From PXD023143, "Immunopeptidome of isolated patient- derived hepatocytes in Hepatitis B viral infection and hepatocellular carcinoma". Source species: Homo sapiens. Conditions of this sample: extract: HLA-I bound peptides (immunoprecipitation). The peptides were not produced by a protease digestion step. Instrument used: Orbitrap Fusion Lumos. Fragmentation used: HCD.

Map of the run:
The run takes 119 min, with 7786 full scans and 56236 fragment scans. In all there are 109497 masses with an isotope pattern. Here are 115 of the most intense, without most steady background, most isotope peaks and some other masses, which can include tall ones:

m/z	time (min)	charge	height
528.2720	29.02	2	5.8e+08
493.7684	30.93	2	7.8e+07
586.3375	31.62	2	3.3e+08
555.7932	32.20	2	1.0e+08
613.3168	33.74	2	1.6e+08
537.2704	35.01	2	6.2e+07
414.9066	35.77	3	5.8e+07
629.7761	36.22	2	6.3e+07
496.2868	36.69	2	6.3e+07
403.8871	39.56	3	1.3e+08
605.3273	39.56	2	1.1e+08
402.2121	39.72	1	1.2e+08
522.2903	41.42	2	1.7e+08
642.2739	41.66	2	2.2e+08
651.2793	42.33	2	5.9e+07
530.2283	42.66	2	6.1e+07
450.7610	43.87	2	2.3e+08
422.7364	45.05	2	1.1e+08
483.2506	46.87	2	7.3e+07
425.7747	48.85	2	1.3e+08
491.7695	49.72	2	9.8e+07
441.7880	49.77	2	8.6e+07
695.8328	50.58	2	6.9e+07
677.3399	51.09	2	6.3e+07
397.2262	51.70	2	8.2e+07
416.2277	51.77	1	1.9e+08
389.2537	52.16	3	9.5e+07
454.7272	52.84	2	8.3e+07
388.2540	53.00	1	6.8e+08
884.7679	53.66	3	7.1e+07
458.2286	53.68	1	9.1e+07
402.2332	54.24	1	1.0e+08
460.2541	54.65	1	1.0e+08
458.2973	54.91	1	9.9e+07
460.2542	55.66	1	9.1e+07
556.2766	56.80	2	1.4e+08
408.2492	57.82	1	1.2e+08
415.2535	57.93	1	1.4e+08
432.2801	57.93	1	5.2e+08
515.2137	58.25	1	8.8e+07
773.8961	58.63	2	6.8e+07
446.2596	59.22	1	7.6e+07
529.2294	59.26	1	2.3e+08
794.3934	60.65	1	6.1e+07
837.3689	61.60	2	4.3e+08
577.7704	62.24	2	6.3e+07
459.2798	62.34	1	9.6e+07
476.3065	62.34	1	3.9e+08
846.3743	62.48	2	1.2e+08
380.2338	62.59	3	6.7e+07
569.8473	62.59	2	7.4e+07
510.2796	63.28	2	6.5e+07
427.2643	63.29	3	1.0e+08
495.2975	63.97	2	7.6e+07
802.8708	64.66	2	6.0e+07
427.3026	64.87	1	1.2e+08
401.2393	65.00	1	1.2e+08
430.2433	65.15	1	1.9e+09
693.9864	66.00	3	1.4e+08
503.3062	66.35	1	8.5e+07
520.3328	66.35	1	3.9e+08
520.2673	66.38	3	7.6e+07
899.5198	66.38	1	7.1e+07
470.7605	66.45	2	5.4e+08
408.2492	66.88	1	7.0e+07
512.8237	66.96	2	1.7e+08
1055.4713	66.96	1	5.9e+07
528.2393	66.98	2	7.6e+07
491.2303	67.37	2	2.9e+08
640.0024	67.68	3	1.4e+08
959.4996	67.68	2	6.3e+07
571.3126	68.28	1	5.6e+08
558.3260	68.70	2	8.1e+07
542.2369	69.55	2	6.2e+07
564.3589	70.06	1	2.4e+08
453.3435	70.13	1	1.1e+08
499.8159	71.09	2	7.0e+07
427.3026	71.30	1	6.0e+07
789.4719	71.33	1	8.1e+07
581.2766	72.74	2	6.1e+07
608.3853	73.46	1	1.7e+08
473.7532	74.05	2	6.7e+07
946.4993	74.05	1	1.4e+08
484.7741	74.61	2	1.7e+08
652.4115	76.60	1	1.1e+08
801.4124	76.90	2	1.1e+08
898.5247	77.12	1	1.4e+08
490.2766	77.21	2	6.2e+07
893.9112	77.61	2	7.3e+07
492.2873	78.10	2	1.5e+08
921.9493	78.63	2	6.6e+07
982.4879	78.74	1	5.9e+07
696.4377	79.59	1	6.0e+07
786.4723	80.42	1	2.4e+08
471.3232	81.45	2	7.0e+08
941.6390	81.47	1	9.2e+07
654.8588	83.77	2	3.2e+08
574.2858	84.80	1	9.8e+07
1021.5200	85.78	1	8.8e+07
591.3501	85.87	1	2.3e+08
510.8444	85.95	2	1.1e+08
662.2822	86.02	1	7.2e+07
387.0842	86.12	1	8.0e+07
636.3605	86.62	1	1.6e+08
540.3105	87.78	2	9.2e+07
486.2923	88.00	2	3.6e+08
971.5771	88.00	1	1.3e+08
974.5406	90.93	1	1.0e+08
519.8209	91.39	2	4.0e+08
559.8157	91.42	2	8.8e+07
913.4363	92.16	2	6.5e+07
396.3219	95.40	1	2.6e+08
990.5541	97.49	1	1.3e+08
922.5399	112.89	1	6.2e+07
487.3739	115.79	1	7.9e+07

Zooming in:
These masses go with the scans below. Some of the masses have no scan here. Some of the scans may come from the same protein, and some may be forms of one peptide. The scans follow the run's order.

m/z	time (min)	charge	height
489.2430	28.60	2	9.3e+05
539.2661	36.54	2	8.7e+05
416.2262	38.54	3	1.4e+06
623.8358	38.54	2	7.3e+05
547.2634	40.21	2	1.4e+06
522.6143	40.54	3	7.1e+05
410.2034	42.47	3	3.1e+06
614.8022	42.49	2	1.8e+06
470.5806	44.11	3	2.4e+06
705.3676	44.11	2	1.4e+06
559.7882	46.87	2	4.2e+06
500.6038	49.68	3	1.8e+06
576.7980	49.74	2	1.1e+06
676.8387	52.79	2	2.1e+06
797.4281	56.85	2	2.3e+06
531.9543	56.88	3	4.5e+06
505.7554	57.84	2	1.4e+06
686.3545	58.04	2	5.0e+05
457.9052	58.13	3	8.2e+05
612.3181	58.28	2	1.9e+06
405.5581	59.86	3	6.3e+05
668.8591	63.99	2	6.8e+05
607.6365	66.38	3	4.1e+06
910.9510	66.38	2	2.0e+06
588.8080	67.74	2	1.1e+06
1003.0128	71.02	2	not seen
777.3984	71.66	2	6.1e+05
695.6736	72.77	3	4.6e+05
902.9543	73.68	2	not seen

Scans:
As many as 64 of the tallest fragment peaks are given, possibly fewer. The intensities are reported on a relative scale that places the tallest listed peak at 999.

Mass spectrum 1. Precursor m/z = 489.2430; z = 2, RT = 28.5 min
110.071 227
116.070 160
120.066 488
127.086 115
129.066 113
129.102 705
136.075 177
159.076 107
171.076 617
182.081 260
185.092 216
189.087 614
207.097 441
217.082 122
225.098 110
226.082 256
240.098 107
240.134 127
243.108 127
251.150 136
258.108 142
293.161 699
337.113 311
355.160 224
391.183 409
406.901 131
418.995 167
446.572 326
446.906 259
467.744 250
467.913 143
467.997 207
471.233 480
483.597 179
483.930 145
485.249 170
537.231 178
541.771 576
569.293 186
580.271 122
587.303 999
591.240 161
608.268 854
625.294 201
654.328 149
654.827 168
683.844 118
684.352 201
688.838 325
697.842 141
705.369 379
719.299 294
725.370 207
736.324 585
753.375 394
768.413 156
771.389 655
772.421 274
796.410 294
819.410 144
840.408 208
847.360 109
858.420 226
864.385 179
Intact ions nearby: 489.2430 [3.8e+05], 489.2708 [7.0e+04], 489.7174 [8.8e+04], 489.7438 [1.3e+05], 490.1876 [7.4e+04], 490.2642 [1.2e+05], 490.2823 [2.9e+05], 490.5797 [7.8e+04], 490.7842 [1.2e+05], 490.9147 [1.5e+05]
Proposed peptide: KELSEPSST
P(correct): 0.85
Source protein: Carbamoyl-phosphate synthase [ammonia], mitochondrial (CPS1, P31327)
Ions assigned:
* 120.066 = y(1)
* 207.097 = y(2)
* 391.183 = y(4)
* 587.303 = b(5)
* 684.352 = b(6)
* 771.389 = b(7)
* 858.420 = b(8)
* 189.087 = y(2)-H2O
* 240.134 = b(2)-H2O
* 569.293 = b(5)-H2O
* 753.375 = b(7)-H2O
* 840.408 = b(8)-H2O

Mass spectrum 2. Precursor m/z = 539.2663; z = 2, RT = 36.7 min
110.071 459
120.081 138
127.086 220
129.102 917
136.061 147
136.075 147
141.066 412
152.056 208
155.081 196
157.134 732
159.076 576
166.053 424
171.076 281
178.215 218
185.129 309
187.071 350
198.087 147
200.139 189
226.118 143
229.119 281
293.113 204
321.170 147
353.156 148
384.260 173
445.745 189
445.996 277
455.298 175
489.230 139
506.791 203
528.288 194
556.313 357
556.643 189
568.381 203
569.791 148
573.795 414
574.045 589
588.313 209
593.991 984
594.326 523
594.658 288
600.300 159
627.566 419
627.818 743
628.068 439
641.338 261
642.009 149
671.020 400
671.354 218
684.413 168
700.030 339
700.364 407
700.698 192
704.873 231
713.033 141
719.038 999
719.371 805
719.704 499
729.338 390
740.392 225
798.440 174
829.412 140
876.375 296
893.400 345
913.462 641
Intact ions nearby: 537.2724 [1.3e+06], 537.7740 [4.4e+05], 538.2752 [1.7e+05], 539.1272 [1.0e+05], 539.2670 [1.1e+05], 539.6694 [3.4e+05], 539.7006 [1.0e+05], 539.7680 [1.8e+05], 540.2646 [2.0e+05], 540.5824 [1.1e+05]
Proposed peptide: AIAKAIDDNM(+15.99)
P(correct): 0.90
Source protein: Carbamoyl-phosphate synthase [ammonia], mitochondrial (CPS1, P31327)
Ions assigned:
* 166.053 = y(1)
* 893.400 = y(8)
* 185.129 = b(2)
* 384.260 = b(4)
* 455.298 = b(5)
* 568.381 = b(6)
* 798.440 = b(8)
* 876.375 = y(8)-NH3
* 157.134 = a(2)

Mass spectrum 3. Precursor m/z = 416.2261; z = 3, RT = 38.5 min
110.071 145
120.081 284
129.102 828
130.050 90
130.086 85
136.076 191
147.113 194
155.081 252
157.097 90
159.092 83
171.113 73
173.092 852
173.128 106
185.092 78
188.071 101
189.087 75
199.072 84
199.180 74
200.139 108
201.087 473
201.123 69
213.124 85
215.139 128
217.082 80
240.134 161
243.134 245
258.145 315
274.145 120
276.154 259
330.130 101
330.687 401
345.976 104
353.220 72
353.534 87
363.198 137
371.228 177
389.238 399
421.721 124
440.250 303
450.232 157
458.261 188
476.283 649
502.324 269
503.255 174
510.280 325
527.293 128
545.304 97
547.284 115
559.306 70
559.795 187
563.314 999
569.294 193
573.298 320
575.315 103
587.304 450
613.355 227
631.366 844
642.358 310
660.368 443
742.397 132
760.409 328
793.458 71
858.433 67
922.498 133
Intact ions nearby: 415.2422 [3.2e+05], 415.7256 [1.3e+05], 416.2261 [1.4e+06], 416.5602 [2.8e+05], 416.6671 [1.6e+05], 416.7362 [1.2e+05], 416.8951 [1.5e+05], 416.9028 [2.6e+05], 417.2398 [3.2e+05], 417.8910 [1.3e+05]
Relative to scan 1, the neutral mass is about 269.19 Da heavier. Shared peaks include scan 1's b(5). Shifted by that mass: scan 1's y(2) to 476.283 (y(4) here), y(4) to 660.368 (y(6) here).
Proposed peptide: KELSEPSSTRI
P(correct): 0.99
Source protein: Carbamoyl-phosphate synthase [ammonia], mitochondrial (CPS1, P31327)
Ions assigned:
* 476.283 = y(4)
* 563.314 = y(5)
* 660.368 = y(6)
* 330.687 = y(6)^2
* 258.145 = b(2)
* 371.228 = b(3)
* 458.261 = b(4)
* 587.304 = b(5)
* 545.304 = y(5)-H2O
* 642.358 = y(6)-H2O
* 240.134 = b(2)-H2O
* 353.220 = b(3)-H2O
* 440.250 = b(4)-H2O
* 569.294 = b(5)-H2O
* 559.306 = a(5)

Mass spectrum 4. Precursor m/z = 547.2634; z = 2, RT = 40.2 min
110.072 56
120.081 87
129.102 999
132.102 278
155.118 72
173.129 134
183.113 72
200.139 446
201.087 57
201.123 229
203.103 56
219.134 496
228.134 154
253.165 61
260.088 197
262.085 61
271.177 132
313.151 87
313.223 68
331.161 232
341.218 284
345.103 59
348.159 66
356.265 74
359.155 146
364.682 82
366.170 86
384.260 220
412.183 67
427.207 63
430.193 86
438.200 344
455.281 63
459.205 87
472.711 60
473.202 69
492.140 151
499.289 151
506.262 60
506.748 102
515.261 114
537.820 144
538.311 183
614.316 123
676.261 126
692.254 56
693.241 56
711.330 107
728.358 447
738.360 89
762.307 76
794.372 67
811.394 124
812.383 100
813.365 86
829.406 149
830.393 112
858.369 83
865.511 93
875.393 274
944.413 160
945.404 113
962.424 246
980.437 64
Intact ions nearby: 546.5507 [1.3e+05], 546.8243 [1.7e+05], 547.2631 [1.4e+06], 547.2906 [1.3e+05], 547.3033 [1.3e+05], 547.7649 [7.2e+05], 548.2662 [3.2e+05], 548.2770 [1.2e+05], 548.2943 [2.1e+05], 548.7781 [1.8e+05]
Proposed peptide: AKAIDDNM(+15.99)SL
P(correct): 0.99
Source protein: Carbamoyl-phosphate synthase [ammonia], mitochondrial (CPS1, P31327)
Ions assigned:
* 132.102 = y(1)
* 219.134 = y(2)
* 366.170 = y(3)
* 200.139 = b(2)
* 271.177 = b(3)
* 384.260 = b(4)
* 499.289 = b(5)
* 614.316 = b(6)
* 728.358 = b(7)
* 364.682 = b(7)^2
* 875.393 = b(8)
* 438.200 = b(8)^2
* 962.424 = b(9)
* 201.123 = y(2)-H2O
* 348.159 = y(3)-H2O
* 692.254 = y(6)-H2O
* 693.241 = y(6)-NH3
* 830.393 = y(8)-CH4SO
* 183.113 = b(2)-NH3
* 253.165 = b(3)-H2O
* 711.330 = b(7)-NH3
* 811.394 = b(8)-CH4SO
* 858.369 = b(8)-NH3
* 944.413 = b(9)-H2O
* 945.404 = b(9)-NH3
* 472.711 = b(9)-H2O^2
* 473.202 = b(9)-NH3^2
* 356.265 = a(4)
* 515.261 = parent-CH4SO^2
* 262.085 = internal NM(+15.99)
* 313.223 = internal KAI
* 345.103 = internal DDN
* 492.140 = internal DDNM(+15.99)

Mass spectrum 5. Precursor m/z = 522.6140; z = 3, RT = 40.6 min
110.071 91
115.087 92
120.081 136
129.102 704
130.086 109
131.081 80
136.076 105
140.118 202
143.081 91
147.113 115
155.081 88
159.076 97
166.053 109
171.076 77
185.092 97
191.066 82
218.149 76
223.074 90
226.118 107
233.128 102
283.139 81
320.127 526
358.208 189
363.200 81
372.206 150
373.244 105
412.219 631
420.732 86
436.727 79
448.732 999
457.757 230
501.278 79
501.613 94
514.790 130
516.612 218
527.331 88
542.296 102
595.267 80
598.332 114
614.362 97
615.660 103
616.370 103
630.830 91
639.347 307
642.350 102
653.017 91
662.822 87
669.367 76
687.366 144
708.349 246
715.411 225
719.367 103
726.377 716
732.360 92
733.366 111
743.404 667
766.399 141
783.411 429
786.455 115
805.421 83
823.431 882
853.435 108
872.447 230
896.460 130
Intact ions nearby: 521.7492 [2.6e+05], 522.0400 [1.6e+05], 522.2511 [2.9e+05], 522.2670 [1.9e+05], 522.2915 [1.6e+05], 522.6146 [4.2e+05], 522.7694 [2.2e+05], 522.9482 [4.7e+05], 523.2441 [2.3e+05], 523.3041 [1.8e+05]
Proposed peptide: RKELSEPSSTRIY
P(correct): 0.90
Source protein: Carbamoyl-phosphate synthase [ammonia], mitochondrial (CPS1, P31327)
Ions assigned:
* 639.347 = y(5)
* 726.377 = y(6)
* 823.431 = y(7)
* 412.219 = y(7)^2
* 527.331 = b(4)
* 614.362 = b(5)
* 743.404 = b(6)
* 372.206 = b(6)^2
* 420.732 = b(7)^2
* 805.421 = y(7)-H2O
* 363.200 = b(6)-H2O^2
* 715.411 = a(6)
* 516.612 = parent-H2O^3
* 136.076 = imm. Y

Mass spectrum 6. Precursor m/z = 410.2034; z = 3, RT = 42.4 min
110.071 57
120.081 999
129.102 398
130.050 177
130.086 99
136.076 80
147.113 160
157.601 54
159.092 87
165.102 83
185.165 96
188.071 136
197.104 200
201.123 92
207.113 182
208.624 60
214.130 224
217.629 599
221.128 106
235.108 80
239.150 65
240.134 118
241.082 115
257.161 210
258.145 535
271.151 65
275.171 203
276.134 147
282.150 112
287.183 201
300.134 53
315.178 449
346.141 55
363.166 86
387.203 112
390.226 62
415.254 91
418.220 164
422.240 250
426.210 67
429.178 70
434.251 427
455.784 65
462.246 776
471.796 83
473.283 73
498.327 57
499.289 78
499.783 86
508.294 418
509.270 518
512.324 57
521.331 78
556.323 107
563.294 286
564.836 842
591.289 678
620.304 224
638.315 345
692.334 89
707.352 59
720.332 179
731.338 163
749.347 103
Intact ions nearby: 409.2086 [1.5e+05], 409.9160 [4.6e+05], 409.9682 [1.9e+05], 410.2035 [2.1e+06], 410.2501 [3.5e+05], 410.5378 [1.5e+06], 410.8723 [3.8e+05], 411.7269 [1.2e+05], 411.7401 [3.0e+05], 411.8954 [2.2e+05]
Proposed peptide: GRTFEESFQK
P(correct): 0.99
Source protein: Carbamoyl-phosphate synthase [ammonia], mitochondrial (CPS1, P31327)
Ions assigned:
* 147.113 = y(1)
* 275.171 = y(2)
* 422.240 = y(3)
* 509.270 = y(4)
* 638.315 = y(5)
* 214.130 = b(2)
* 315.178 = b(3)
* 462.246 = b(4)
* 591.289 = b(5)
* 720.332 = b(6)
* 129.102 = y(1)-H2O
* 130.086 = y(1)-NH3
* 257.161 = y(2)-H2O
* 258.145 = y(2)-NH3
* 620.304 = y(5)-H2O
* 749.347 = y(6)-H2O
* 197.104 = b(2)-NH3
* 287.183 = a(3)
* 434.251 = a(4)
* 563.294 = a(5)
* 692.334 = a(6)
* 207.113 = internal SF-CO
* 235.108 = internal SF
* 276.134 = internal FQ
* 363.166 = internal SFQ
* 120.081 = imm. F

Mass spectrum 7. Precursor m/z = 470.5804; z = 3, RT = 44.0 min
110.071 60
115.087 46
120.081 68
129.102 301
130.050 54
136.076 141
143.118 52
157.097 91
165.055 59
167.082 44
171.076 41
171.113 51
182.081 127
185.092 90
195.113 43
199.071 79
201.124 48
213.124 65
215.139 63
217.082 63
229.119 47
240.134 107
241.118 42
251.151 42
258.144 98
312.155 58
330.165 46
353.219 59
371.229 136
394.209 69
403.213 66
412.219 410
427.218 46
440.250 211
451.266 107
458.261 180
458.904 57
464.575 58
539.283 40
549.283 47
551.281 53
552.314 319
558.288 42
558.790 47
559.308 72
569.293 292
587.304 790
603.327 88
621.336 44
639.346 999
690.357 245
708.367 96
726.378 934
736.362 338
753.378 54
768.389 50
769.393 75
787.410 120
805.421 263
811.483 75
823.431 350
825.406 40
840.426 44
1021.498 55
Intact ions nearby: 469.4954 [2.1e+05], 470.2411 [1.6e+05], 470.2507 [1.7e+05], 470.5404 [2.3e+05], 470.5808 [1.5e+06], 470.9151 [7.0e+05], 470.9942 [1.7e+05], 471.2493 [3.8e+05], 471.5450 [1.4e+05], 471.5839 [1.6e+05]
Relative to scan 5, this peptide measures about 156.10 Da lighter. Shared peaks include that scan's y(5), y(6), y(7) and y(7)^2. Moved by the same mass: that scan's b(4) to 371.229 (b(3) here), b(5) to 458.261 (b(4) here), b(6) to 587.304 (b(5) here).
Proposed peptide: KELSEPSSTRIY
P(correct): 0.99
Source protein: Carbamoyl-phosphate synthase [ammonia], mitochondrial (CPS1, P31327)
Ions assigned:
* 182.081 = y(1)
* 451.266 = y(3)
* 552.314 = y(4)
* 639.346 = y(5)
* 726.378 = y(6)
* 823.431 = y(7)
* 412.219 = y(7)^2
* 258.144 = b(2)
* 371.229 = b(3)
* 458.261 = b(4)
* 587.304 = b(5)
* 558.288 = b(10)^2
* 621.336 = y(5)-H2O
* 708.367 = y(6)-H2O
* 805.421 = y(7)-H2O
* 403.213 = y(7)-H2O^2
* 1021.498 = y(9)-H2O
* 240.134 = b(2)-H2O
* 241.118 = b(2)-NH3
* 353.219 = b(3)-H2O
* 440.250 = b(4)-H2O
* 569.293 = b(5)-H2O
* 753.378 = b(7)-H2O
* 549.283 = b(10)-H2O^2
* 559.308 = a(5)
* 464.575 = parent-H2O^3
* 157.097 = internal PS-CO
* 167.082 = internal PS-H2O
* 185.092 = internal PS
* 199.071 = internal SE-H2O
* 201.124 = internal LS
* 217.082 = internal SE
* 312.155 = internal ELS-H2O
* 330.165 = internal ELS
* 427.218 = internal LSEP
* 136.076 = imm. Y
* 558.790 = b(10)^2 13C

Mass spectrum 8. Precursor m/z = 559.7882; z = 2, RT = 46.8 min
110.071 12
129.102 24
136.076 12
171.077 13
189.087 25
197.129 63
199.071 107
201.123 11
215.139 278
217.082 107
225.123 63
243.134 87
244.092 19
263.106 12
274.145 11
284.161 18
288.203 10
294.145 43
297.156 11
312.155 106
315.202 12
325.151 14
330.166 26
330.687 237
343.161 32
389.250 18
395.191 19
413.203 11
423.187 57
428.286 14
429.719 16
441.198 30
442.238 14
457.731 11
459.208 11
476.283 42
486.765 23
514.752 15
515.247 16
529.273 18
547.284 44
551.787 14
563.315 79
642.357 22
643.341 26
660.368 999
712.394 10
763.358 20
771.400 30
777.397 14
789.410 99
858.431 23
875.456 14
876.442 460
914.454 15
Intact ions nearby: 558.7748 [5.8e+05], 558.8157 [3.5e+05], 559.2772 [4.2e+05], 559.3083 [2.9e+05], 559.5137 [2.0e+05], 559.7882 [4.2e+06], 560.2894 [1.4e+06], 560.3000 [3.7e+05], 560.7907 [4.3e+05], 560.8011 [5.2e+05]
Against scan 3, this peptide measures about 128.09 Da lighter. The peaks in common include scan 3's y(4), y(5), y(6) and y(6)^2. Moved by the same mass: scan 3's b(3) to 243.134 (b(2) here), b(4) to 330.166 (b(3) here), b(5) to 459.208 (b(4) here).
Proposed peptide: ELSEPSSTRI
P(correct): 0.99
Source protein: Carbamoyl-phosphate synthase [ammonia], mitochondrial (CPS1, P31327)
Ions assigned:
* 288.203 = y(2)
* 389.250 = y(3)
* 476.283 = y(4)
* 563.315 = y(5)
* 660.368 = y(6)
* 330.687 = y(6)^2
* 789.410 = y(7)
* 876.442 = y(8)
* 243.134 = b(2)
* 330.166 = b(3)
* 459.208 = b(4)
* 642.357 = y(6)-H2O
* 643.341 = y(6)-NH3
* 771.400 = y(7)-H2O
* 858.431 = y(8)-H2O
* 429.719 = y(8)-H2O^2
* 225.123 = b(2)-H2O
* 312.155 = b(3)-H2O
* 441.198 = b(4)-H2O
* 215.139 = a(2)
* 171.077 = internal ST-H2O
* 189.087 = internal ST
* 199.071 = internal SE-H2O
* 201.123 = internal LS
* 217.082 = internal SE
* 529.273 = internal PSSTR

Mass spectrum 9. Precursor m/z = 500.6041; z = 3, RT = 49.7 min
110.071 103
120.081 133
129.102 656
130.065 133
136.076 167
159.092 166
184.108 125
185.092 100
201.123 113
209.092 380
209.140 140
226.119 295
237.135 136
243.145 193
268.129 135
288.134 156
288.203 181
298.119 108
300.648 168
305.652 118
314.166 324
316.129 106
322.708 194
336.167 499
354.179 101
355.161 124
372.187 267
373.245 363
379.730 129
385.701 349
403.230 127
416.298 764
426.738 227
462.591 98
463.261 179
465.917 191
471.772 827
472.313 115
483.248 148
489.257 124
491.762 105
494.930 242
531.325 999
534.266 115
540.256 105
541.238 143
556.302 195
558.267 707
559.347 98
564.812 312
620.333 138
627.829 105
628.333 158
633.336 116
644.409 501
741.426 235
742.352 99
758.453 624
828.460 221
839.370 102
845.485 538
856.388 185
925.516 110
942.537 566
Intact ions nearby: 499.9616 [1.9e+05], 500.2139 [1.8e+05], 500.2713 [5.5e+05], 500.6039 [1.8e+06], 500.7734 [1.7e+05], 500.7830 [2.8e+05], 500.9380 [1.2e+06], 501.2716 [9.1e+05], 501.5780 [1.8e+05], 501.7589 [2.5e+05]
Proposed peptide: NKEWPSNLDLRK
P(correct): 0.99
Source protein: Carbamoyl-phosphate synthase [ammonia], mitochondrial (CPS1, P31327)
Ions assigned:
* 416.298 = y(3)
* 531.325 = y(4)
* 644.409 = y(5)
* 322.708 = y(5)^2
* 758.453 = y(6)
* 379.730 = y(6)^2
* 845.485 = y(7)
* 942.537 = y(8)
* 471.772 = y(8)^2
* 564.812 = y(9)^2
* 462.591 = y(11)^3
* 243.145 = b(2)
* 372.187 = b(3)
* 558.267 = b(4)
* 742.352 = b(6)
* 856.388 = b(7)
* 129.102 = y(1)-H2O
* 741.426 = y(6)-NH3
* 828.460 = y(7)-NH3
* 925.516 = y(8)-NH3
* 463.261 = y(8)-NH3^2
* 556.302 = y(9)-NH3^2
* 620.333 = y(10)-H2O^2
* 226.119 = b(2)-NH3
* 354.179 = b(3)-H2O
* 355.161 = b(3)-NH3
* 540.256 = b(4)-H2O
* 541.238 = b(4)-NH3
* 839.370 = b(7)-NH3
* 494.930 = parent-NH3^3
* 185.092 = internal PS
* 288.134 = internal EW-CO
* 298.119 = internal EW-H2O
* 316.129 = internal EW
* 159.092 = imm. W

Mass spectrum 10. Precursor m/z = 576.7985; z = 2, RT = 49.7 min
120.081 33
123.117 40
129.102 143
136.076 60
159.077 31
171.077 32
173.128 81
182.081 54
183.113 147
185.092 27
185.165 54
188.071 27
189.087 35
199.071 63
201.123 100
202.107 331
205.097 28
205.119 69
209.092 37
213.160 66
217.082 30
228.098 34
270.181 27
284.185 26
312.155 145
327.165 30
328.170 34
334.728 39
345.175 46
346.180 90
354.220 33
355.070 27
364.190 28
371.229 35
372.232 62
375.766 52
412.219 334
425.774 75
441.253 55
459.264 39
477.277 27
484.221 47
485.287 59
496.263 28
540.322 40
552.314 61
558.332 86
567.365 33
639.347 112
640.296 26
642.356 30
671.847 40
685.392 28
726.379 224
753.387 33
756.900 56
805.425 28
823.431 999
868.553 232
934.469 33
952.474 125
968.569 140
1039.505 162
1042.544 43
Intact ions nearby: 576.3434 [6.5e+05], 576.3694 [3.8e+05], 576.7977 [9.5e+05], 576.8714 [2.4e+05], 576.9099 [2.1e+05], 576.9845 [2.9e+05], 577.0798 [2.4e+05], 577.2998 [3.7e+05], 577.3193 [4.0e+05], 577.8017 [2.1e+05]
Relative to scan 7, this peptide measures about 257.14 Da lighter. Shared peaks include that scan's y(1), y(4), y(5), y(6), y(7) and y(7)^2. Shifted by that mass: scan 7's b(4) to 201.123 (b(2) here).
Proposed peptide: LSEPSSTRIY
P(correct): 0.99
Source protein: Carbamoyl-phosphate synthase [ammonia], mitochondrial (CPS1, P31327)
Ions assigned:
* 182.081 = y(1)
* 552.314 = y(4)
* 639.347 = y(5)
* 726.379 = y(6)
* 823.431 = y(7)
* 412.219 = y(7)^2
* 952.474 = y(8)
* 1039.505 = y(9)
* 201.123 = b(2)
* 805.425 = y(7)-H2O
* 934.469 = y(8)-H2O
* 183.113 = b(2)-H2O
* 312.155 = b(3)-H2O
* 173.128 = a(2)
* 171.077 = internal ST-H2O
* 185.092 = internal PS
* 189.087 = internal ST
* 199.071 = internal SE-H2O
* 217.082 = internal SE
* 642.356 = internal PSSTRI
* 136.076 = imm. Y

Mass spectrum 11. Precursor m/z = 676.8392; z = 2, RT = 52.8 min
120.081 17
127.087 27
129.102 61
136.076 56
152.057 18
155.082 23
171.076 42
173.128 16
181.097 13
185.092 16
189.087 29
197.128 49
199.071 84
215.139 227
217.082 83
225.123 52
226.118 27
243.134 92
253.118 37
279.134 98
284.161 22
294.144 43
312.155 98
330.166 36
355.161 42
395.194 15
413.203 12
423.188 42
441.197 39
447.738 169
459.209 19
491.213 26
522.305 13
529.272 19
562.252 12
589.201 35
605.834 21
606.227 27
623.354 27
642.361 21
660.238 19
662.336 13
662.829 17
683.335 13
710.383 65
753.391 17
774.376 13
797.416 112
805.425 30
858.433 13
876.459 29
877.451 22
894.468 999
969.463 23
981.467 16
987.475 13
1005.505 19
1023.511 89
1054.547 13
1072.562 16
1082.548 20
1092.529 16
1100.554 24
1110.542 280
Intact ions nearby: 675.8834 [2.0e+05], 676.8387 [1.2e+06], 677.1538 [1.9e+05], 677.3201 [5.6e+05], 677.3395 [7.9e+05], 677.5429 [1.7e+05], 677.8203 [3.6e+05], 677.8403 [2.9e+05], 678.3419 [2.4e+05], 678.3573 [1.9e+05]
Against scan 8, the neutral mass is about 234.10 Da heavier. Shared peaks include scan 8's b(2), b(3) and b(4). Moved by the same mass: scan 8's y(2) to 522.305 (y(4) here), y(3) to 623.354 (y(5) here), y(4) to 710.383 (y(6) here), y(5) to 797.416 (y(7) here), y(6) to 894.468 (y(8) here).
Proposed peptide: ELSEPSSTRIYA
P(correct): 0.99
Source protein: Carbamoyl-phosphate synthase [ammonia], mitochondrial (CPS1, P31327)
Ions assigned:
* 253.118 = y(2)
* 522.305 = y(4)
* 623.354 = y(5)
* 710.383 = y(6)
* 797.416 = y(7)
* 894.468 = y(8)
* 447.738 = y(8)^2
* 1023.511 = y(9)
* 1110.542 = y(10)
* 243.134 = b(2)
* 330.166 = b(3)
* 459.209 = b(4)
* 987.475 = b(9)
* 1100.554 = b(10)
* 876.459 = y(8)-H2O
* 1005.505 = y(9)-H2O
* 1092.529 = y(10)-H2O
* 225.123 = b(2)-H2O
* 312.155 = b(3)-H2O
* 441.197 = b(4)-H2O
* 969.463 = b(9)-H2O
* 1082.548 = b(10)-H2O
* 215.139 = a(2)
* 1072.562 = a(10)
* 171.076 = internal ST-H2O
* 185.092 = internal PS
* 189.087 = internal ST
* 199.071 = internal SE-H2O
* 217.082 = internal SE
* 529.272 = internal PSSTR
* 642.361 = internal PSSTRI
* 136.076 = imm. Y

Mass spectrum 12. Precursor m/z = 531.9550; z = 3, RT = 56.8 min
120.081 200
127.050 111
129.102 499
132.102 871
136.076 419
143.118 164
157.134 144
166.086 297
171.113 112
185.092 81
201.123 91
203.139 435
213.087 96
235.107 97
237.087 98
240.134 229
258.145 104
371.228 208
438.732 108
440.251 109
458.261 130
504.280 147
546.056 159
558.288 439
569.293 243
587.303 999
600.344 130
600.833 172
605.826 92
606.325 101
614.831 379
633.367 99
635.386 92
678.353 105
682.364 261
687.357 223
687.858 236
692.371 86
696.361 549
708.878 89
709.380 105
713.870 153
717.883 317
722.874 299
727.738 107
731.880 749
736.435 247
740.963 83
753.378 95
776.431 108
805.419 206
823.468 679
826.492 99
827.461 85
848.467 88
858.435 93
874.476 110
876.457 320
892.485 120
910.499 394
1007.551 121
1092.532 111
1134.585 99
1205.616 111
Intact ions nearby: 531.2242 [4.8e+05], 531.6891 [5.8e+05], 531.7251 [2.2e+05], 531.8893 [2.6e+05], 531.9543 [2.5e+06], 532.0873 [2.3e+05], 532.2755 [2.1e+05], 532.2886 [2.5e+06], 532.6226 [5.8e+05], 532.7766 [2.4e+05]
Relative to scan 7, this peptide measures about 184.12 Da heavier. Recurring here: scan 7's b(2), b(3), b(4), b(5) and b(10)^2. Moved by the same mass: scan 7's y(3) to 635.386 (y(5) here), y(4) to 736.435 (y(6) here), y(5) to 823.468 (y(7) here), y(6) to 910.499 (y(8) here), y(7) to 1007.551 (y(9) here).
Proposed peptide: KELSEPSSTRIYAI
P(correct): 0.99
Source protein: Carbamoyl-phosphate synthase [ammonia], mitochondrial (CPS1, P31327)
Ions assigned:
* 132.102 = y(1)
* 203.139 = y(2)
* 635.386 = y(5)
* 736.435 = y(6)
* 823.468 = y(7)
* 910.499 = y(8)
* 1007.551 = y(9)
* 504.280 = y(9)^2
* 258.145 = b(2)
* 371.228 = b(3)
* 458.261 = b(4)
* 587.303 = b(5)
* 558.288 = b(10)^2
* 614.831 = b(11)^2
* 696.361 = b(12)^2
* 731.880 = b(13)^2
* 892.485 = y(8)-H2O
* 1205.616 = y(11)-H2O
* 240.134 = b(2)-H2O
* 440.251 = b(4)-H2O
* 569.293 = b(5)-H2O
* 753.378 = b(7)-H2O
* 605.826 = b(11)-H2O^2
* 687.357 = b(12)-H2O^2
* 722.874 = b(13)-H2O^2
* 185.092 = internal PS
* 201.123 = internal LS
* 235.107 = internal YA
* 136.076 = imm. Y
* 606.325 = b(11)-H2O^2 13C
* 687.858 = b(12)-H2O^2 13C

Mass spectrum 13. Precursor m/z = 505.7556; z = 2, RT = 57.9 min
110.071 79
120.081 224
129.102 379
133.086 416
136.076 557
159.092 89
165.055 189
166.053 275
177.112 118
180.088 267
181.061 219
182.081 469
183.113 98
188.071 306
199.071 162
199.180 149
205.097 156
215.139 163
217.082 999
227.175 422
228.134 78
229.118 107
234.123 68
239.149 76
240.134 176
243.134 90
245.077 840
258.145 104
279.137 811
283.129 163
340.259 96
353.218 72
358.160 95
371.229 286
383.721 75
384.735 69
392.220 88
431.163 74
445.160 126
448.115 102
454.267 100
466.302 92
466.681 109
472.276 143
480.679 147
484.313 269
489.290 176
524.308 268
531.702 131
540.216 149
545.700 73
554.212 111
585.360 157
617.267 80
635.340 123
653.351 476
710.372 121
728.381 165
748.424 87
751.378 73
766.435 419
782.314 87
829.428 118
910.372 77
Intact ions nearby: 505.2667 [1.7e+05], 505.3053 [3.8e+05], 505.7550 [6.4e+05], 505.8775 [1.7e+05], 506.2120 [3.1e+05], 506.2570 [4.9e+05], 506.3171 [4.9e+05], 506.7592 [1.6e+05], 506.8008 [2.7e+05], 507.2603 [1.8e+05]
Proposed peptide: DEIEKLTY
P(correct): 0.99
Source protein: Carbamoyl-phosphate synthase [ammonia], mitochondrial (CPS1, P31327)
Ions assigned:
* 182.081 = y(1)
* 283.129 = y(2)
* 524.308 = y(4)
* 653.351 = y(5)
* 766.435 = y(6)
* 383.721 = y(6)^2
* 245.077 = b(2)
* 358.160 = b(3)
* 728.381 = b(6)
* 829.428 = b(7)
* 635.340 = y(5)-H2O
* 748.424 = y(6)-H2O
* 710.372 = b(6)-H2O
* 217.082 = a(2)
* 353.218 = internal IEK-H2O
* 371.229 = internal IEK
* 472.276 = internal EKLT
* 484.313 = internal IEKL
* 136.076 = imm. Y

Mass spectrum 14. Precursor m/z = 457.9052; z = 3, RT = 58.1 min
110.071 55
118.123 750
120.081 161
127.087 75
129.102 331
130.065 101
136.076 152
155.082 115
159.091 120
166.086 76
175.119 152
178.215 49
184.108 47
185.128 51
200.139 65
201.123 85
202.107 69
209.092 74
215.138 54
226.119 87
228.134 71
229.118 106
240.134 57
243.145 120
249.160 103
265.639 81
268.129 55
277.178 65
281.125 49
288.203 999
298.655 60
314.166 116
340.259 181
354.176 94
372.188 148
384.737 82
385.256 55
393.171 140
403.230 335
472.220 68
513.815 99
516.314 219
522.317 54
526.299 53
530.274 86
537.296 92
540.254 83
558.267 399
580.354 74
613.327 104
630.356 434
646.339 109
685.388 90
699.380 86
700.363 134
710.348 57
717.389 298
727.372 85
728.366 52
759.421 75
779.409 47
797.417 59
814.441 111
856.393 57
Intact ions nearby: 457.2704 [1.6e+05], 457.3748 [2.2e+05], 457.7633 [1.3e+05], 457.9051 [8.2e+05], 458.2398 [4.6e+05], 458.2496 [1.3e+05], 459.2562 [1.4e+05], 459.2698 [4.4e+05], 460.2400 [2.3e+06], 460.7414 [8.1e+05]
Compared with scan 9, this peptide measures about 128.10 Da lighter. Recurring here: that scan's b(2), b(3), b(4) and b(7). Moved by the same mass: scan 9's y(3) to 288.203 (y(2) here), y(4) to 403.230 (y(3) here), y(5) to 516.314 (y(4) here), y(6) to 630.356 (y(5) here), y(7) to 717.389 (y(6) here).
Proposed peptide: NKEWPSNLDLR
P(correct): 0.99
Source protein: Carbamoyl-phosphate synthase [ammonia], mitochondrial (CPS1, P31327)
Ions assigned:
* 175.119 = y(1)
* 288.203 = y(2)
* 403.230 = y(3)
* 516.314 = y(4)
* 630.356 = y(5)
* 717.389 = y(6)
* 814.441 = y(7)
* 243.145 = b(2)
* 372.188 = b(3)
* 558.267 = b(4)
* 856.393 = b(7)
* 613.327 = y(5)-NH3
* 699.380 = y(6)-H2O
* 700.363 = y(6)-NH3
* 797.417 = y(7)-NH3
* 226.119 = b(2)-NH3
* 354.176 = b(3)-H2O
* 540.254 = b(4)-H2O
* 530.274 = a(4)
* 200.139 = internal NL-CO
* 201.123 = internal LD-CO
* 228.134 = internal NL
* 229.118 = internal LD
* 159.091 = imm. W

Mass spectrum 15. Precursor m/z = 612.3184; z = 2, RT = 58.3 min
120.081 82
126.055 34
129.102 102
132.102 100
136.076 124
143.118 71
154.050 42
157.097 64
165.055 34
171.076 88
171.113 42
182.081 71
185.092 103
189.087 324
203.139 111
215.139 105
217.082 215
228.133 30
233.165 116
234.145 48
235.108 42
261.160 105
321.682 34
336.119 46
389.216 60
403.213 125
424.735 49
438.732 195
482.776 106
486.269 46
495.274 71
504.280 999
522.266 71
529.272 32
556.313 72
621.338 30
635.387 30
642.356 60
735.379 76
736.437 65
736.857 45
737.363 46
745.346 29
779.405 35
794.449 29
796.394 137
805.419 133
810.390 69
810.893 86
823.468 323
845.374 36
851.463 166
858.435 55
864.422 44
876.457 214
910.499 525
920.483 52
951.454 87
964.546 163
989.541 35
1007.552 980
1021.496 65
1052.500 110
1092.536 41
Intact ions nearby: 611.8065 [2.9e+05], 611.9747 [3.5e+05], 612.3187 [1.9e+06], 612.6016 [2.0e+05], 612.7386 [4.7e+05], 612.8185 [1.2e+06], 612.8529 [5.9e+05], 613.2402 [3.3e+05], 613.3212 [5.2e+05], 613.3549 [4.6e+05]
Relative to scan 12, this peptide measures about 370.22 Da lighter. Shared peaks include scan 12's y(1), y(2), y(5), y(6), y(7), y(8), y(9) and y(9)^2. Moved by the same mass: that scan's b(5) to 217.082 (b(2) here).
Proposed peptide: SEPSSTRIYAI
P(correct): 0.99
Source protein: Carbamoyl-phosphate synthase [ammonia], mitochondrial (CPS1, P31327)
Ions assigned:
* 132.102 = y(1)
* 203.139 = y(2)
* 635.387 = y(5)
* 736.437 = y(6)
* 823.468 = y(7)
* 910.499 = y(8)
* 1007.552 = y(9)
* 504.280 = y(9)^2
* 217.082 = b(2)
* 745.346 = b(7)
* 858.435 = b(8)
* 1021.496 = b(9)
* 1092.536 = b(10)
* 989.541 = y(9)-H2O
* 495.274 = y(9)-H2O^2
* 189.087 = a(2)
* 157.097 = internal PS-CO
* 185.092 = internal PS
* 235.108 = internal YA
* 529.272 = internal PSSTR
* 642.356 = internal PSSTRI
* 136.076 = imm. Y
Looks chimeric with: GITSENVAERF, 2+, precursor 611.81. Ions: b(2) 171.113, y(4) 522.266, y(5) 621.338, y(6) 735.379, y(7) 864.422, y(8) 951.454, y(9) 1052.500

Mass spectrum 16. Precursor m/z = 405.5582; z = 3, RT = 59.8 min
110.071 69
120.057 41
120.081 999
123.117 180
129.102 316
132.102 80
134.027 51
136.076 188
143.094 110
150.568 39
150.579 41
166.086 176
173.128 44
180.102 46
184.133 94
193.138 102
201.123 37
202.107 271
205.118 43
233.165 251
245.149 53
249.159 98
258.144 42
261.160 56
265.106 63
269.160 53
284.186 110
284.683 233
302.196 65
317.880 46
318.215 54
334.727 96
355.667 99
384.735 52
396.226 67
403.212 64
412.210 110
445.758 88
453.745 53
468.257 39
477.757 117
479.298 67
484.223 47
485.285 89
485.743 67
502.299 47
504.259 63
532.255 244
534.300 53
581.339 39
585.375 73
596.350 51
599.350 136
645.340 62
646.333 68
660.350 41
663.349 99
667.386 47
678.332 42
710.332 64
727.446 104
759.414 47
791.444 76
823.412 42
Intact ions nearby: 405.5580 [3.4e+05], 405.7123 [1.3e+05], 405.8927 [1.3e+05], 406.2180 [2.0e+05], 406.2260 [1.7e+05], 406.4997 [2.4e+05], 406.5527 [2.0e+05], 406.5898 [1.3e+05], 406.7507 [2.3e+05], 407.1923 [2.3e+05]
Proposed peptide: FLYKM(+15.99)RDIL
P(correct): 0.99
Source protein: Carbamoyl-phosphate synthase [ammonia], mitochondrial (CPS1, P31327)
Ions assigned:
* 132.102 = y(1)
* 663.349 = y(5)
* 791.444 = y(6)
* 396.226 = y(6)^2
* 477.757 = y(7)^2
* 534.300 = y(8)^2
* 261.160 = b(2)
* 485.743 = b(7)^2
* 599.350 = y(5)-CH4SO
* 645.340 = y(5)-H2O
* 727.446 = y(6)-CH4SO
* 445.758 = y(7)-CH4SO^2
* 502.299 = y(8)-CH4SO^2
* 233.165 = a(2)
* 532.255 = internal M(+15.99)RDI
* 120.081 = imm. F
* 136.076 = imm. Y

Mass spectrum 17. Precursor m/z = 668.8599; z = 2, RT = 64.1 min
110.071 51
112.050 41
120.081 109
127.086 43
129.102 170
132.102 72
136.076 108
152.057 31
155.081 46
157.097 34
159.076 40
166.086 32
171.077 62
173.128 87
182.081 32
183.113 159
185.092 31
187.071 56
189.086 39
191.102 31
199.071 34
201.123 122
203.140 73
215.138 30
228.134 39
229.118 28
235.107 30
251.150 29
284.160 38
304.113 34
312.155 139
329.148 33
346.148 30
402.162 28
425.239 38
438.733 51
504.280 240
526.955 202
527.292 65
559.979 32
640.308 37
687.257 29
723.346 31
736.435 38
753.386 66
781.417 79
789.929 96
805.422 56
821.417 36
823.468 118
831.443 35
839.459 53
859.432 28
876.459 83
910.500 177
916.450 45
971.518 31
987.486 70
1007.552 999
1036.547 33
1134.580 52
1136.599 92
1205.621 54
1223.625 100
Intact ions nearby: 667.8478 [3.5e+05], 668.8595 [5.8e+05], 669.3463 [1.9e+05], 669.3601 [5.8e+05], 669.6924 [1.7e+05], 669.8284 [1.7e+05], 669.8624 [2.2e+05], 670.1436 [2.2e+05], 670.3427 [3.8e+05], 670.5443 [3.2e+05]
Compared with scan 15, the neutral mass is about 113.08 Da heavier. Recurring here: that scan's y(1), y(2), y(6), y(7), y(8), y(9) and y(9)^2. Shifted by that mass: scan 15's b(8) to 971.518 (b(9) here), b(9) to 1134.580 (b(10) here), b(10) to 1205.621 (b(11) here).
Proposed peptide: LSEPSSTRIYAI
P(correct): 0.99
Source protein: Carbamoyl-phosphate synthase [ammonia], mitochondrial (CPS1, P31327)
Ions assigned:
* 132.102 = y(1)
* 203.140 = y(2)
* 736.435 = y(6)
* 823.468 = y(7)
* 910.500 = y(8)
* 1007.552 = y(9)
* 504.280 = y(9)^2
* 1136.599 = y(10)
* 1223.625 = y(11)
* 201.123 = b(2)
* 971.518 = b(9)
* 1134.580 = b(10)
* 1205.621 = b(11)
* 183.113 = b(2)-H2O
* 312.155 = b(3)-H2O
* 173.128 = a(2)
* 157.097 = internal PS-CO
* 171.077 = internal ST-H2O
* 185.092 = internal PS
* 189.086 = internal ST
* 235.107 = internal YA
* 136.076 = imm. Y

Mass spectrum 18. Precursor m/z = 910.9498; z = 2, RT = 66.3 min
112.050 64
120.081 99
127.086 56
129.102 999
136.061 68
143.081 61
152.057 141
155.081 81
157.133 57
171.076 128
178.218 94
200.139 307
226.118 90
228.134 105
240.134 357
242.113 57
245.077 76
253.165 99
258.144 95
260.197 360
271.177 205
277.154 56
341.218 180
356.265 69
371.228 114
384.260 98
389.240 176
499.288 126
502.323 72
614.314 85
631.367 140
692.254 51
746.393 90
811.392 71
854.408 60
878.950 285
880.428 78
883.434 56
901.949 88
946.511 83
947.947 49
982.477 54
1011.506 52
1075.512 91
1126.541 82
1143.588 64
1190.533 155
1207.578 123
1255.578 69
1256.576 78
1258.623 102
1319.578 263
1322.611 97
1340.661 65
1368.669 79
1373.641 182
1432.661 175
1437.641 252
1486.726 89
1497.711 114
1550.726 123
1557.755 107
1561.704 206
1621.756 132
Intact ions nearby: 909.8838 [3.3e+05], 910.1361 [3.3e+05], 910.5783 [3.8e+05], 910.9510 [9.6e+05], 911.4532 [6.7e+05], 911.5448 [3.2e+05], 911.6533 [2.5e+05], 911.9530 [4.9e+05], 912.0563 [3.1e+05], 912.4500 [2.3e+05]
Relative to scan 4, this peptide measures about 727.37 Da heavier. The peaks in common include that scan's b(2), b(3), b(4), b(5) and b(6). Moved by the same mass: that scan's y(2) to 946.511 (y(8) here).
Proposed peptide: AKAIDDNM(+15.99)SLDEIEKL
P(correct): 0.99
Source protein: Carbamoyl-phosphate synthase [ammonia], mitochondrial (CPS1, P31327)
Ions assigned:
* 260.197 = y(2)
* 389.240 = y(3)
* 502.323 = y(4)
* 631.367 = y(5)
* 746.393 = y(6)
* 946.511 = y(8)
* 1207.578 = y(10)
* 1322.611 = y(11)
* 1437.641 = y(12)
* 1550.726 = y(13)
* 1621.756 = y(14)
* 811.392 = y(14)^2
* 200.139 = b(2)
* 271.177 = b(3)
* 384.260 = b(4)
* 499.288 = b(5)
* 614.314 = b(6)
* 1075.512 = b(10)
* 1190.533 = b(11)
* 1319.578 = b(12)
* 1432.661 = b(13)
* 1561.704 = b(14)
* 371.228 = y(3)-H2O
* 1143.588 = y(10)-CH4SO
* 1258.623 = y(11)-CH4SO
* 1373.641 = y(12)-CH4SO
* 1486.726 = y(13)-CH4SO
* 1557.755 = y(14)-CH4SO
* 253.165 = b(3)-H2O
* 1011.506 = b(10)-CH4SO
* 1126.541 = b(11)-CH4SO
* 1255.578 = b(12)-CH4SO
* 1368.669 = b(13)-CH4SO
* 1497.711 = b(14)-CH4SO
* 356.265 = a(4)
* 878.950 = parent-CH4SO^2
* 901.949 = parent-H2O^2
* 240.134 = internal EK-H2O
* 245.077 = internal DE
* 258.144 = internal EK
* 1256.576 = b(12)-CH4SO 13C

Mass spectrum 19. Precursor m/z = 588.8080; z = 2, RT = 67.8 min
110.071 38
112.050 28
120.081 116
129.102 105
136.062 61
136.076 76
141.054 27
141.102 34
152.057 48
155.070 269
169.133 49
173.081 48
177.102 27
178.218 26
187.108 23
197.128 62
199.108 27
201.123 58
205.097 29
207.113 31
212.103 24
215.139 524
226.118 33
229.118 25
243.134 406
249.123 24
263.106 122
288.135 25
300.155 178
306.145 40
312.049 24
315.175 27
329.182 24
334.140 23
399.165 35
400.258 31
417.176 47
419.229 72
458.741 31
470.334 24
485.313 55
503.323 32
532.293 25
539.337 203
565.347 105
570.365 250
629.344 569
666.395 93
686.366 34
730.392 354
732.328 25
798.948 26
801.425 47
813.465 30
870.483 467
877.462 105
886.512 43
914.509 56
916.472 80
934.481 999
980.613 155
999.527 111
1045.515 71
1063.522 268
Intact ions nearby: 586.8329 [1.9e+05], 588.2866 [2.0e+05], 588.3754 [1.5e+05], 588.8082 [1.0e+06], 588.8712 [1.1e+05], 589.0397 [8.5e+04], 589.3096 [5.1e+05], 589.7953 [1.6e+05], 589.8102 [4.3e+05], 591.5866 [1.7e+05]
Proposed peptide: IEGFTPRLPM(+15.99)
P(correct): 0.99
Source protein: Carbamoyl-phosphate synthase [ammonia], mitochondrial (CPS1, P31327)
Ions assigned:
* 263.106 = y(2)
* 532.293 = y(4)
* 629.344 = y(5)
* 315.175 = y(5)^2
* 730.392 = y(6)
* 877.462 = y(7)
* 934.481 = y(8)
* 1063.522 = y(9)
* 243.134 = b(2)
* 300.155 = b(3)
* 801.425 = b(7)
* 914.509 = b(8)
* 199.108 = y(2)-CH4SO
* 565.347 = y(5)-CH4SO
* 666.395 = y(6)-CH4SO
* 813.465 = y(7)-CH4SO
* 870.483 = y(8)-CH4SO
* 916.472 = y(8)-H2O
* 458.741 = y(8)-H2O^2
* 999.527 = y(9)-CH4SO
* 1045.515 = y(9)-H2O
* 215.139 = a(2)
* 886.512 = a(8)
* 177.102 = internal GF-CO
* 205.097 = internal GF
* 249.123 = internal FT
* 288.135 = internal GFT-H2O
* 306.145 = internal GFT
* 334.140 = internal EGF
* 120.081 = imm. F

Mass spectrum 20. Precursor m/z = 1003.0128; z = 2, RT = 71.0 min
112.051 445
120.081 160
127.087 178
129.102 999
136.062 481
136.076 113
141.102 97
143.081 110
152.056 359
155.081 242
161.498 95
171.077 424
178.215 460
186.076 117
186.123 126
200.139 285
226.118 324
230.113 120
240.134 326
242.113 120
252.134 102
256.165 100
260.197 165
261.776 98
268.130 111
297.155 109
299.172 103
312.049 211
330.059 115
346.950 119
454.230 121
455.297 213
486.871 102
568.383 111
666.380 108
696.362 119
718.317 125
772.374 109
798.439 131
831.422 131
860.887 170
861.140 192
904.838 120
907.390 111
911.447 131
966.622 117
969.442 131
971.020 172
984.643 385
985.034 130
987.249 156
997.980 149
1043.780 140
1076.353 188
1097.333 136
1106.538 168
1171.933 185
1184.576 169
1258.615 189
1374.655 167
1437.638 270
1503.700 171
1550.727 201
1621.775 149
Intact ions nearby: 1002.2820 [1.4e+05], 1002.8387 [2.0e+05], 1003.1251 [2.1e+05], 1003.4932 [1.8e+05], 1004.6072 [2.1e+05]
Against scan 18, the neutral mass is about 184.13 Da heavier. Shared peaks include that scan's y(2), y(12), y(13) and y(14). Moved by the same mass: that scan's b(3) to 455.297 (b(5) here), b(4) to 568.383 (b(6) here), b(6) to 798.439 (b(8) here), b(11) to 1374.655 (b(13) here), b(12) to 1503.700 (b(14) here).
Proposed peptide: AIAKAIDDNM(+15.99)SLDEIEKL
P(correct): 0.90
Source protein: Carbamoyl-phosphate synthase [ammonia], mitochondrial (CPS1, P31327)
Ions assigned:
* 260.197 = y(2)
* 1437.638 = y(12)
* 1550.727 = y(13)
* 1621.775 = y(14)
* 256.165 = b(3)
* 455.297 = b(5)
* 568.383 = b(6)
* 798.439 = b(8)
* 1374.655 = b(13)
* 1503.700 = b(14)
* 1258.615 = y(11)-CH4SO
* 666.380 = b(7)-NH3
* 971.020 = parent-CH4SO^2

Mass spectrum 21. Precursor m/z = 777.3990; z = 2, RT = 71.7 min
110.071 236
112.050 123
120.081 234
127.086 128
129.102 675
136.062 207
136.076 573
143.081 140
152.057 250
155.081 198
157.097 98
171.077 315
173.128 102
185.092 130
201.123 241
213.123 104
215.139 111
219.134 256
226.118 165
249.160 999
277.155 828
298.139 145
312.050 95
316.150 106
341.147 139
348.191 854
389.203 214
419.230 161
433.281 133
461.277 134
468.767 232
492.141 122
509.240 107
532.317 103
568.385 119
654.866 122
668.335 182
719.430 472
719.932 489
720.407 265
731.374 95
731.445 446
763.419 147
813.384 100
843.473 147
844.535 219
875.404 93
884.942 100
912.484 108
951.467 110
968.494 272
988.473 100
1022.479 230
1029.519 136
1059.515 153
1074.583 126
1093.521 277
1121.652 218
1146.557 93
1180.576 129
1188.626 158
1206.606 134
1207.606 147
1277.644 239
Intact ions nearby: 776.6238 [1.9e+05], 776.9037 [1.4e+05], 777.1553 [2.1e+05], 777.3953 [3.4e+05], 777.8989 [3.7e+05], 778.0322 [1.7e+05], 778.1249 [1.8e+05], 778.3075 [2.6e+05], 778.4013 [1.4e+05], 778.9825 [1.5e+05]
Relative to scan 4, this peptide measures about 460.27 Da heavier. The peaks in common include that scan's y(2). Moved by the same mass, divided by the ion's charge: that scan's b(3) to 731.445 (b(7) here), b(4) to 844.535 (b(8) here), b(6) to 1074.583 (b(10) here), b(7) to 1188.626 (b(11) here), b(8)^2 to 668.335 (b(12)^2 here).
Proposed peptide: IYAIAKAIDDNM(+15.99)SL
P(correct): 0.99
Source protein: Carbamoyl-phosphate synthase [ammonia], mitochondrial (CPS1, P31327)
Ions assigned:
* 219.134 = y(2)
* 1022.479 = y(9)
* 1093.521 = y(10)
* 1206.606 = y(11)
* 1277.644 = y(12)
* 277.155 = b(2)
* 348.191 = b(3)
* 461.277 = b(4)
* 532.317 = b(5)
* 731.445 = b(7)
* 844.535 = b(8)
* 1074.583 = b(10)
* 1188.626 = b(11)
* 668.335 = b(12)^2
* 201.123 = y(2)-H2O
* 1029.519 = y(10)-CH4SO
* 249.160 = a(2)
* 433.281 = a(4)
* 419.230 = internal YAIA
* 492.141 = internal DDNM(+15.99)
* 136.076 = imm. Y
* 1207.606 = y(11) 13C

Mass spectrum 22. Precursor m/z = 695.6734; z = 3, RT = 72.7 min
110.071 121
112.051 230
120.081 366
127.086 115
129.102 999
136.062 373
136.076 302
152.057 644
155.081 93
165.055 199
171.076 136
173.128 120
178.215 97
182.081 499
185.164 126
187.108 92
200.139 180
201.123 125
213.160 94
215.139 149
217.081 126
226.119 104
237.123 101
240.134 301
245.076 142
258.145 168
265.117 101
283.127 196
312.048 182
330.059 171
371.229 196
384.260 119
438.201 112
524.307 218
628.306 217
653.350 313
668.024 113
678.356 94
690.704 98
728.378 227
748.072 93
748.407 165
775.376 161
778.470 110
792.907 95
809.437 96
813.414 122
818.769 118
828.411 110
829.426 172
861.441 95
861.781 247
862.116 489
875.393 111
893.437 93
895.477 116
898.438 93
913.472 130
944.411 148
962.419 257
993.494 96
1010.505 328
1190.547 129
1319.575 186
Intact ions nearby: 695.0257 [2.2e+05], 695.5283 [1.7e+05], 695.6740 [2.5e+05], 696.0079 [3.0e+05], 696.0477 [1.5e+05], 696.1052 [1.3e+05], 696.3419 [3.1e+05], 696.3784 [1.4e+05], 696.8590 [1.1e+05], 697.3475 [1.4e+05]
Relative to scan 18, this peptide measures about 264.11 Da heavier. Shared peaks include that scan's b(2), b(4) and b(12). Shifted by that mass: scan 18's y(2) to 524.307 (y(4) here), y(3) to 653.350 (y(5) here), y(5) to 895.477 (y(7) here), y(6) to 1010.505 (y(8) here).
Proposed peptide: AKAIDDNM(+15.99)SLDEIEKLTY
P(correct): 0.99
Source protein: Carbamoyl-phosphate synthase [ammonia], mitochondrial (CPS1, P31327)
Ions assigned:
* 182.081 = y(1)
* 283.127 = y(2)
* 524.307 = y(4)
* 653.350 = y(5)
* 895.477 = y(7)
* 1010.505 = y(8)
* 200.139 = b(2)
* 384.260 = b(4)
* 875.393 = b(8)
* 438.201 = b(8)^2
* 962.419 = b(9)
* 1319.575 = b(12)
* 265.117 = y(2)-H2O
* 127.086 = b(3)-H2O^2
* 944.411 = b(9)-H2O
* 893.437 = b(16)-NH3^2
* 371.229 = internal IEK
* 136.076 = imm. Y

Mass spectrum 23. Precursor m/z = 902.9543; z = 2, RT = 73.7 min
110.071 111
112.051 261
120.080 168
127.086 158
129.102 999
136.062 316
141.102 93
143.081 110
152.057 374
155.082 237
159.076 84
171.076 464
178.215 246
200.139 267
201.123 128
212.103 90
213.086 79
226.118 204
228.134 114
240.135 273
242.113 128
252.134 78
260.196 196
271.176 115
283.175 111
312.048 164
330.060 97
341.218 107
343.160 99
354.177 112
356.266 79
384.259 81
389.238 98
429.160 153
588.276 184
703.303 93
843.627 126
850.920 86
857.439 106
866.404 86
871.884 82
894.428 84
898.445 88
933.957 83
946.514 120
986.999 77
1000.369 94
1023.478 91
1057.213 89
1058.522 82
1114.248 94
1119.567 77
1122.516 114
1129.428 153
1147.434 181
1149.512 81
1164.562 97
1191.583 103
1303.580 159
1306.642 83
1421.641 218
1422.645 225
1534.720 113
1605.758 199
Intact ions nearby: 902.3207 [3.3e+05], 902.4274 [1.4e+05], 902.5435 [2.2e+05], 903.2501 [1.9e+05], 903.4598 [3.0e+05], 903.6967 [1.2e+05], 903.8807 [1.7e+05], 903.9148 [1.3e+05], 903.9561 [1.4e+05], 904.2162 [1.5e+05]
Compared with scan 18, the neutral mass is about 15.99 Da lighter. The peaks in common include scan 18's b(2), b(3), b(4), y(2), y(3) and y(8). Shifted by that mass: that scan's b(12) to 1303.580, y(10) to 1191.583, y(12) to 1421.641, y(13) to 1534.720, y(14) to 1605.758.
Proposed peptide: AKAIDDNMSLDEIEKL
P(correct): 0.99
Source protein: Carbamoyl-phosphate synthase [ammonia], mitochondrial (CPS1, P31327)
Ions assigned:
* 260.196 = y(2)
* 389.238 = y(3)
* 946.514 = y(8)
* 1191.583 = y(10)
* 1421.641 = y(12)
* 1534.720 = y(13)
* 1605.758 = y(14)
* 200.139 = b(2)
* 271.176 = b(3)
* 384.259 = b(4)
* 1303.580 = b(12)
* 356.266 = a(4)
* 894.428 = parent-NH3^2
* 1422.645 = y(12) 13C

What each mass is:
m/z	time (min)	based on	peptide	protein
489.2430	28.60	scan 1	KELSEPSST	CPS1
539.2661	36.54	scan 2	AIAKAIDDNM(+15.99)	CPS1
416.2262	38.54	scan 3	KELSEPSSTRI	CPS1
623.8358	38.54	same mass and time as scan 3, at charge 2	KELSEPSSTRI	CPS1
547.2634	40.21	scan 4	AKAIDDNM(+15.99)SL	CPS1
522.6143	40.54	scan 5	RKELSEPSSTRIY	CPS1
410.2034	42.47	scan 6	GRTFEESFQK	CPS1
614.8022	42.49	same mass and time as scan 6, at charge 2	GRTFEESFQK	CPS1
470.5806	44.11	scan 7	KELSEPSSTRIY	CPS1
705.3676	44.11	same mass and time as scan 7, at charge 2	KELSEPSSTRIY	CPS1
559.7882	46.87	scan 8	ELSEPSSTRI	CPS1
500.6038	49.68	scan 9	NKEWPSNLDLRK	CPS1
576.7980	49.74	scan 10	LSEPSSTRIY	CPS1
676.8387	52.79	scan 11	ELSEPSSTRIYA	CPS1
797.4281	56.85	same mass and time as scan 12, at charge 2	KELSEPSSTRIYAI	CPS1
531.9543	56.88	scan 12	KELSEPSSTRIYAI	CPS1
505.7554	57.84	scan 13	DEIEKLTY	CPS1
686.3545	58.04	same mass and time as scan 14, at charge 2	NKEWPSNLDLR	CPS1
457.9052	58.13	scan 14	NKEWPSNLDLR	CPS1
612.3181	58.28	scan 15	SEPSSTRIYAI	CPS1
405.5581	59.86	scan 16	FLYKM(+15.99)RDIL	CPS1
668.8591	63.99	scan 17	LSEPSSTRIYAI	CPS1
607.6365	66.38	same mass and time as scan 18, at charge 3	AKAIDDNM(+15.99)SLDEIEKL	CPS1
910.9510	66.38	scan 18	AKAIDDNM(+15.99)SLDEIEKL	CPS1
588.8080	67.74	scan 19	IEGFTPRLPM(+15.99)	CPS1
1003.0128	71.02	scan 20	AIAKAIDDNM(+15.99)SLDEIEKL	CPS1
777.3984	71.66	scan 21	IYAIAKAIDDNM(+15.99)SL	CPS1
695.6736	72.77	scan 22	AKAIDDNM(+15.99)SLDEIEKLTY	CPS1
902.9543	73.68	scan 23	AKAIDDNMSLDEIEKL	CPS1

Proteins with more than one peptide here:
- Scans 1, 2, 3, 4, 5, 6, 7, 8, 9, 10, 11, 12, 13, 14, 15, 16, 17, 18, 19, 20, 21, 22 and 23: 22 peptides of Carbamoyl-phosphate synthase [ammonia], mitochondrial (CPS1, P31327). These scans cover residues 802-811, 820-872 and 877-885 of its 1500 residues.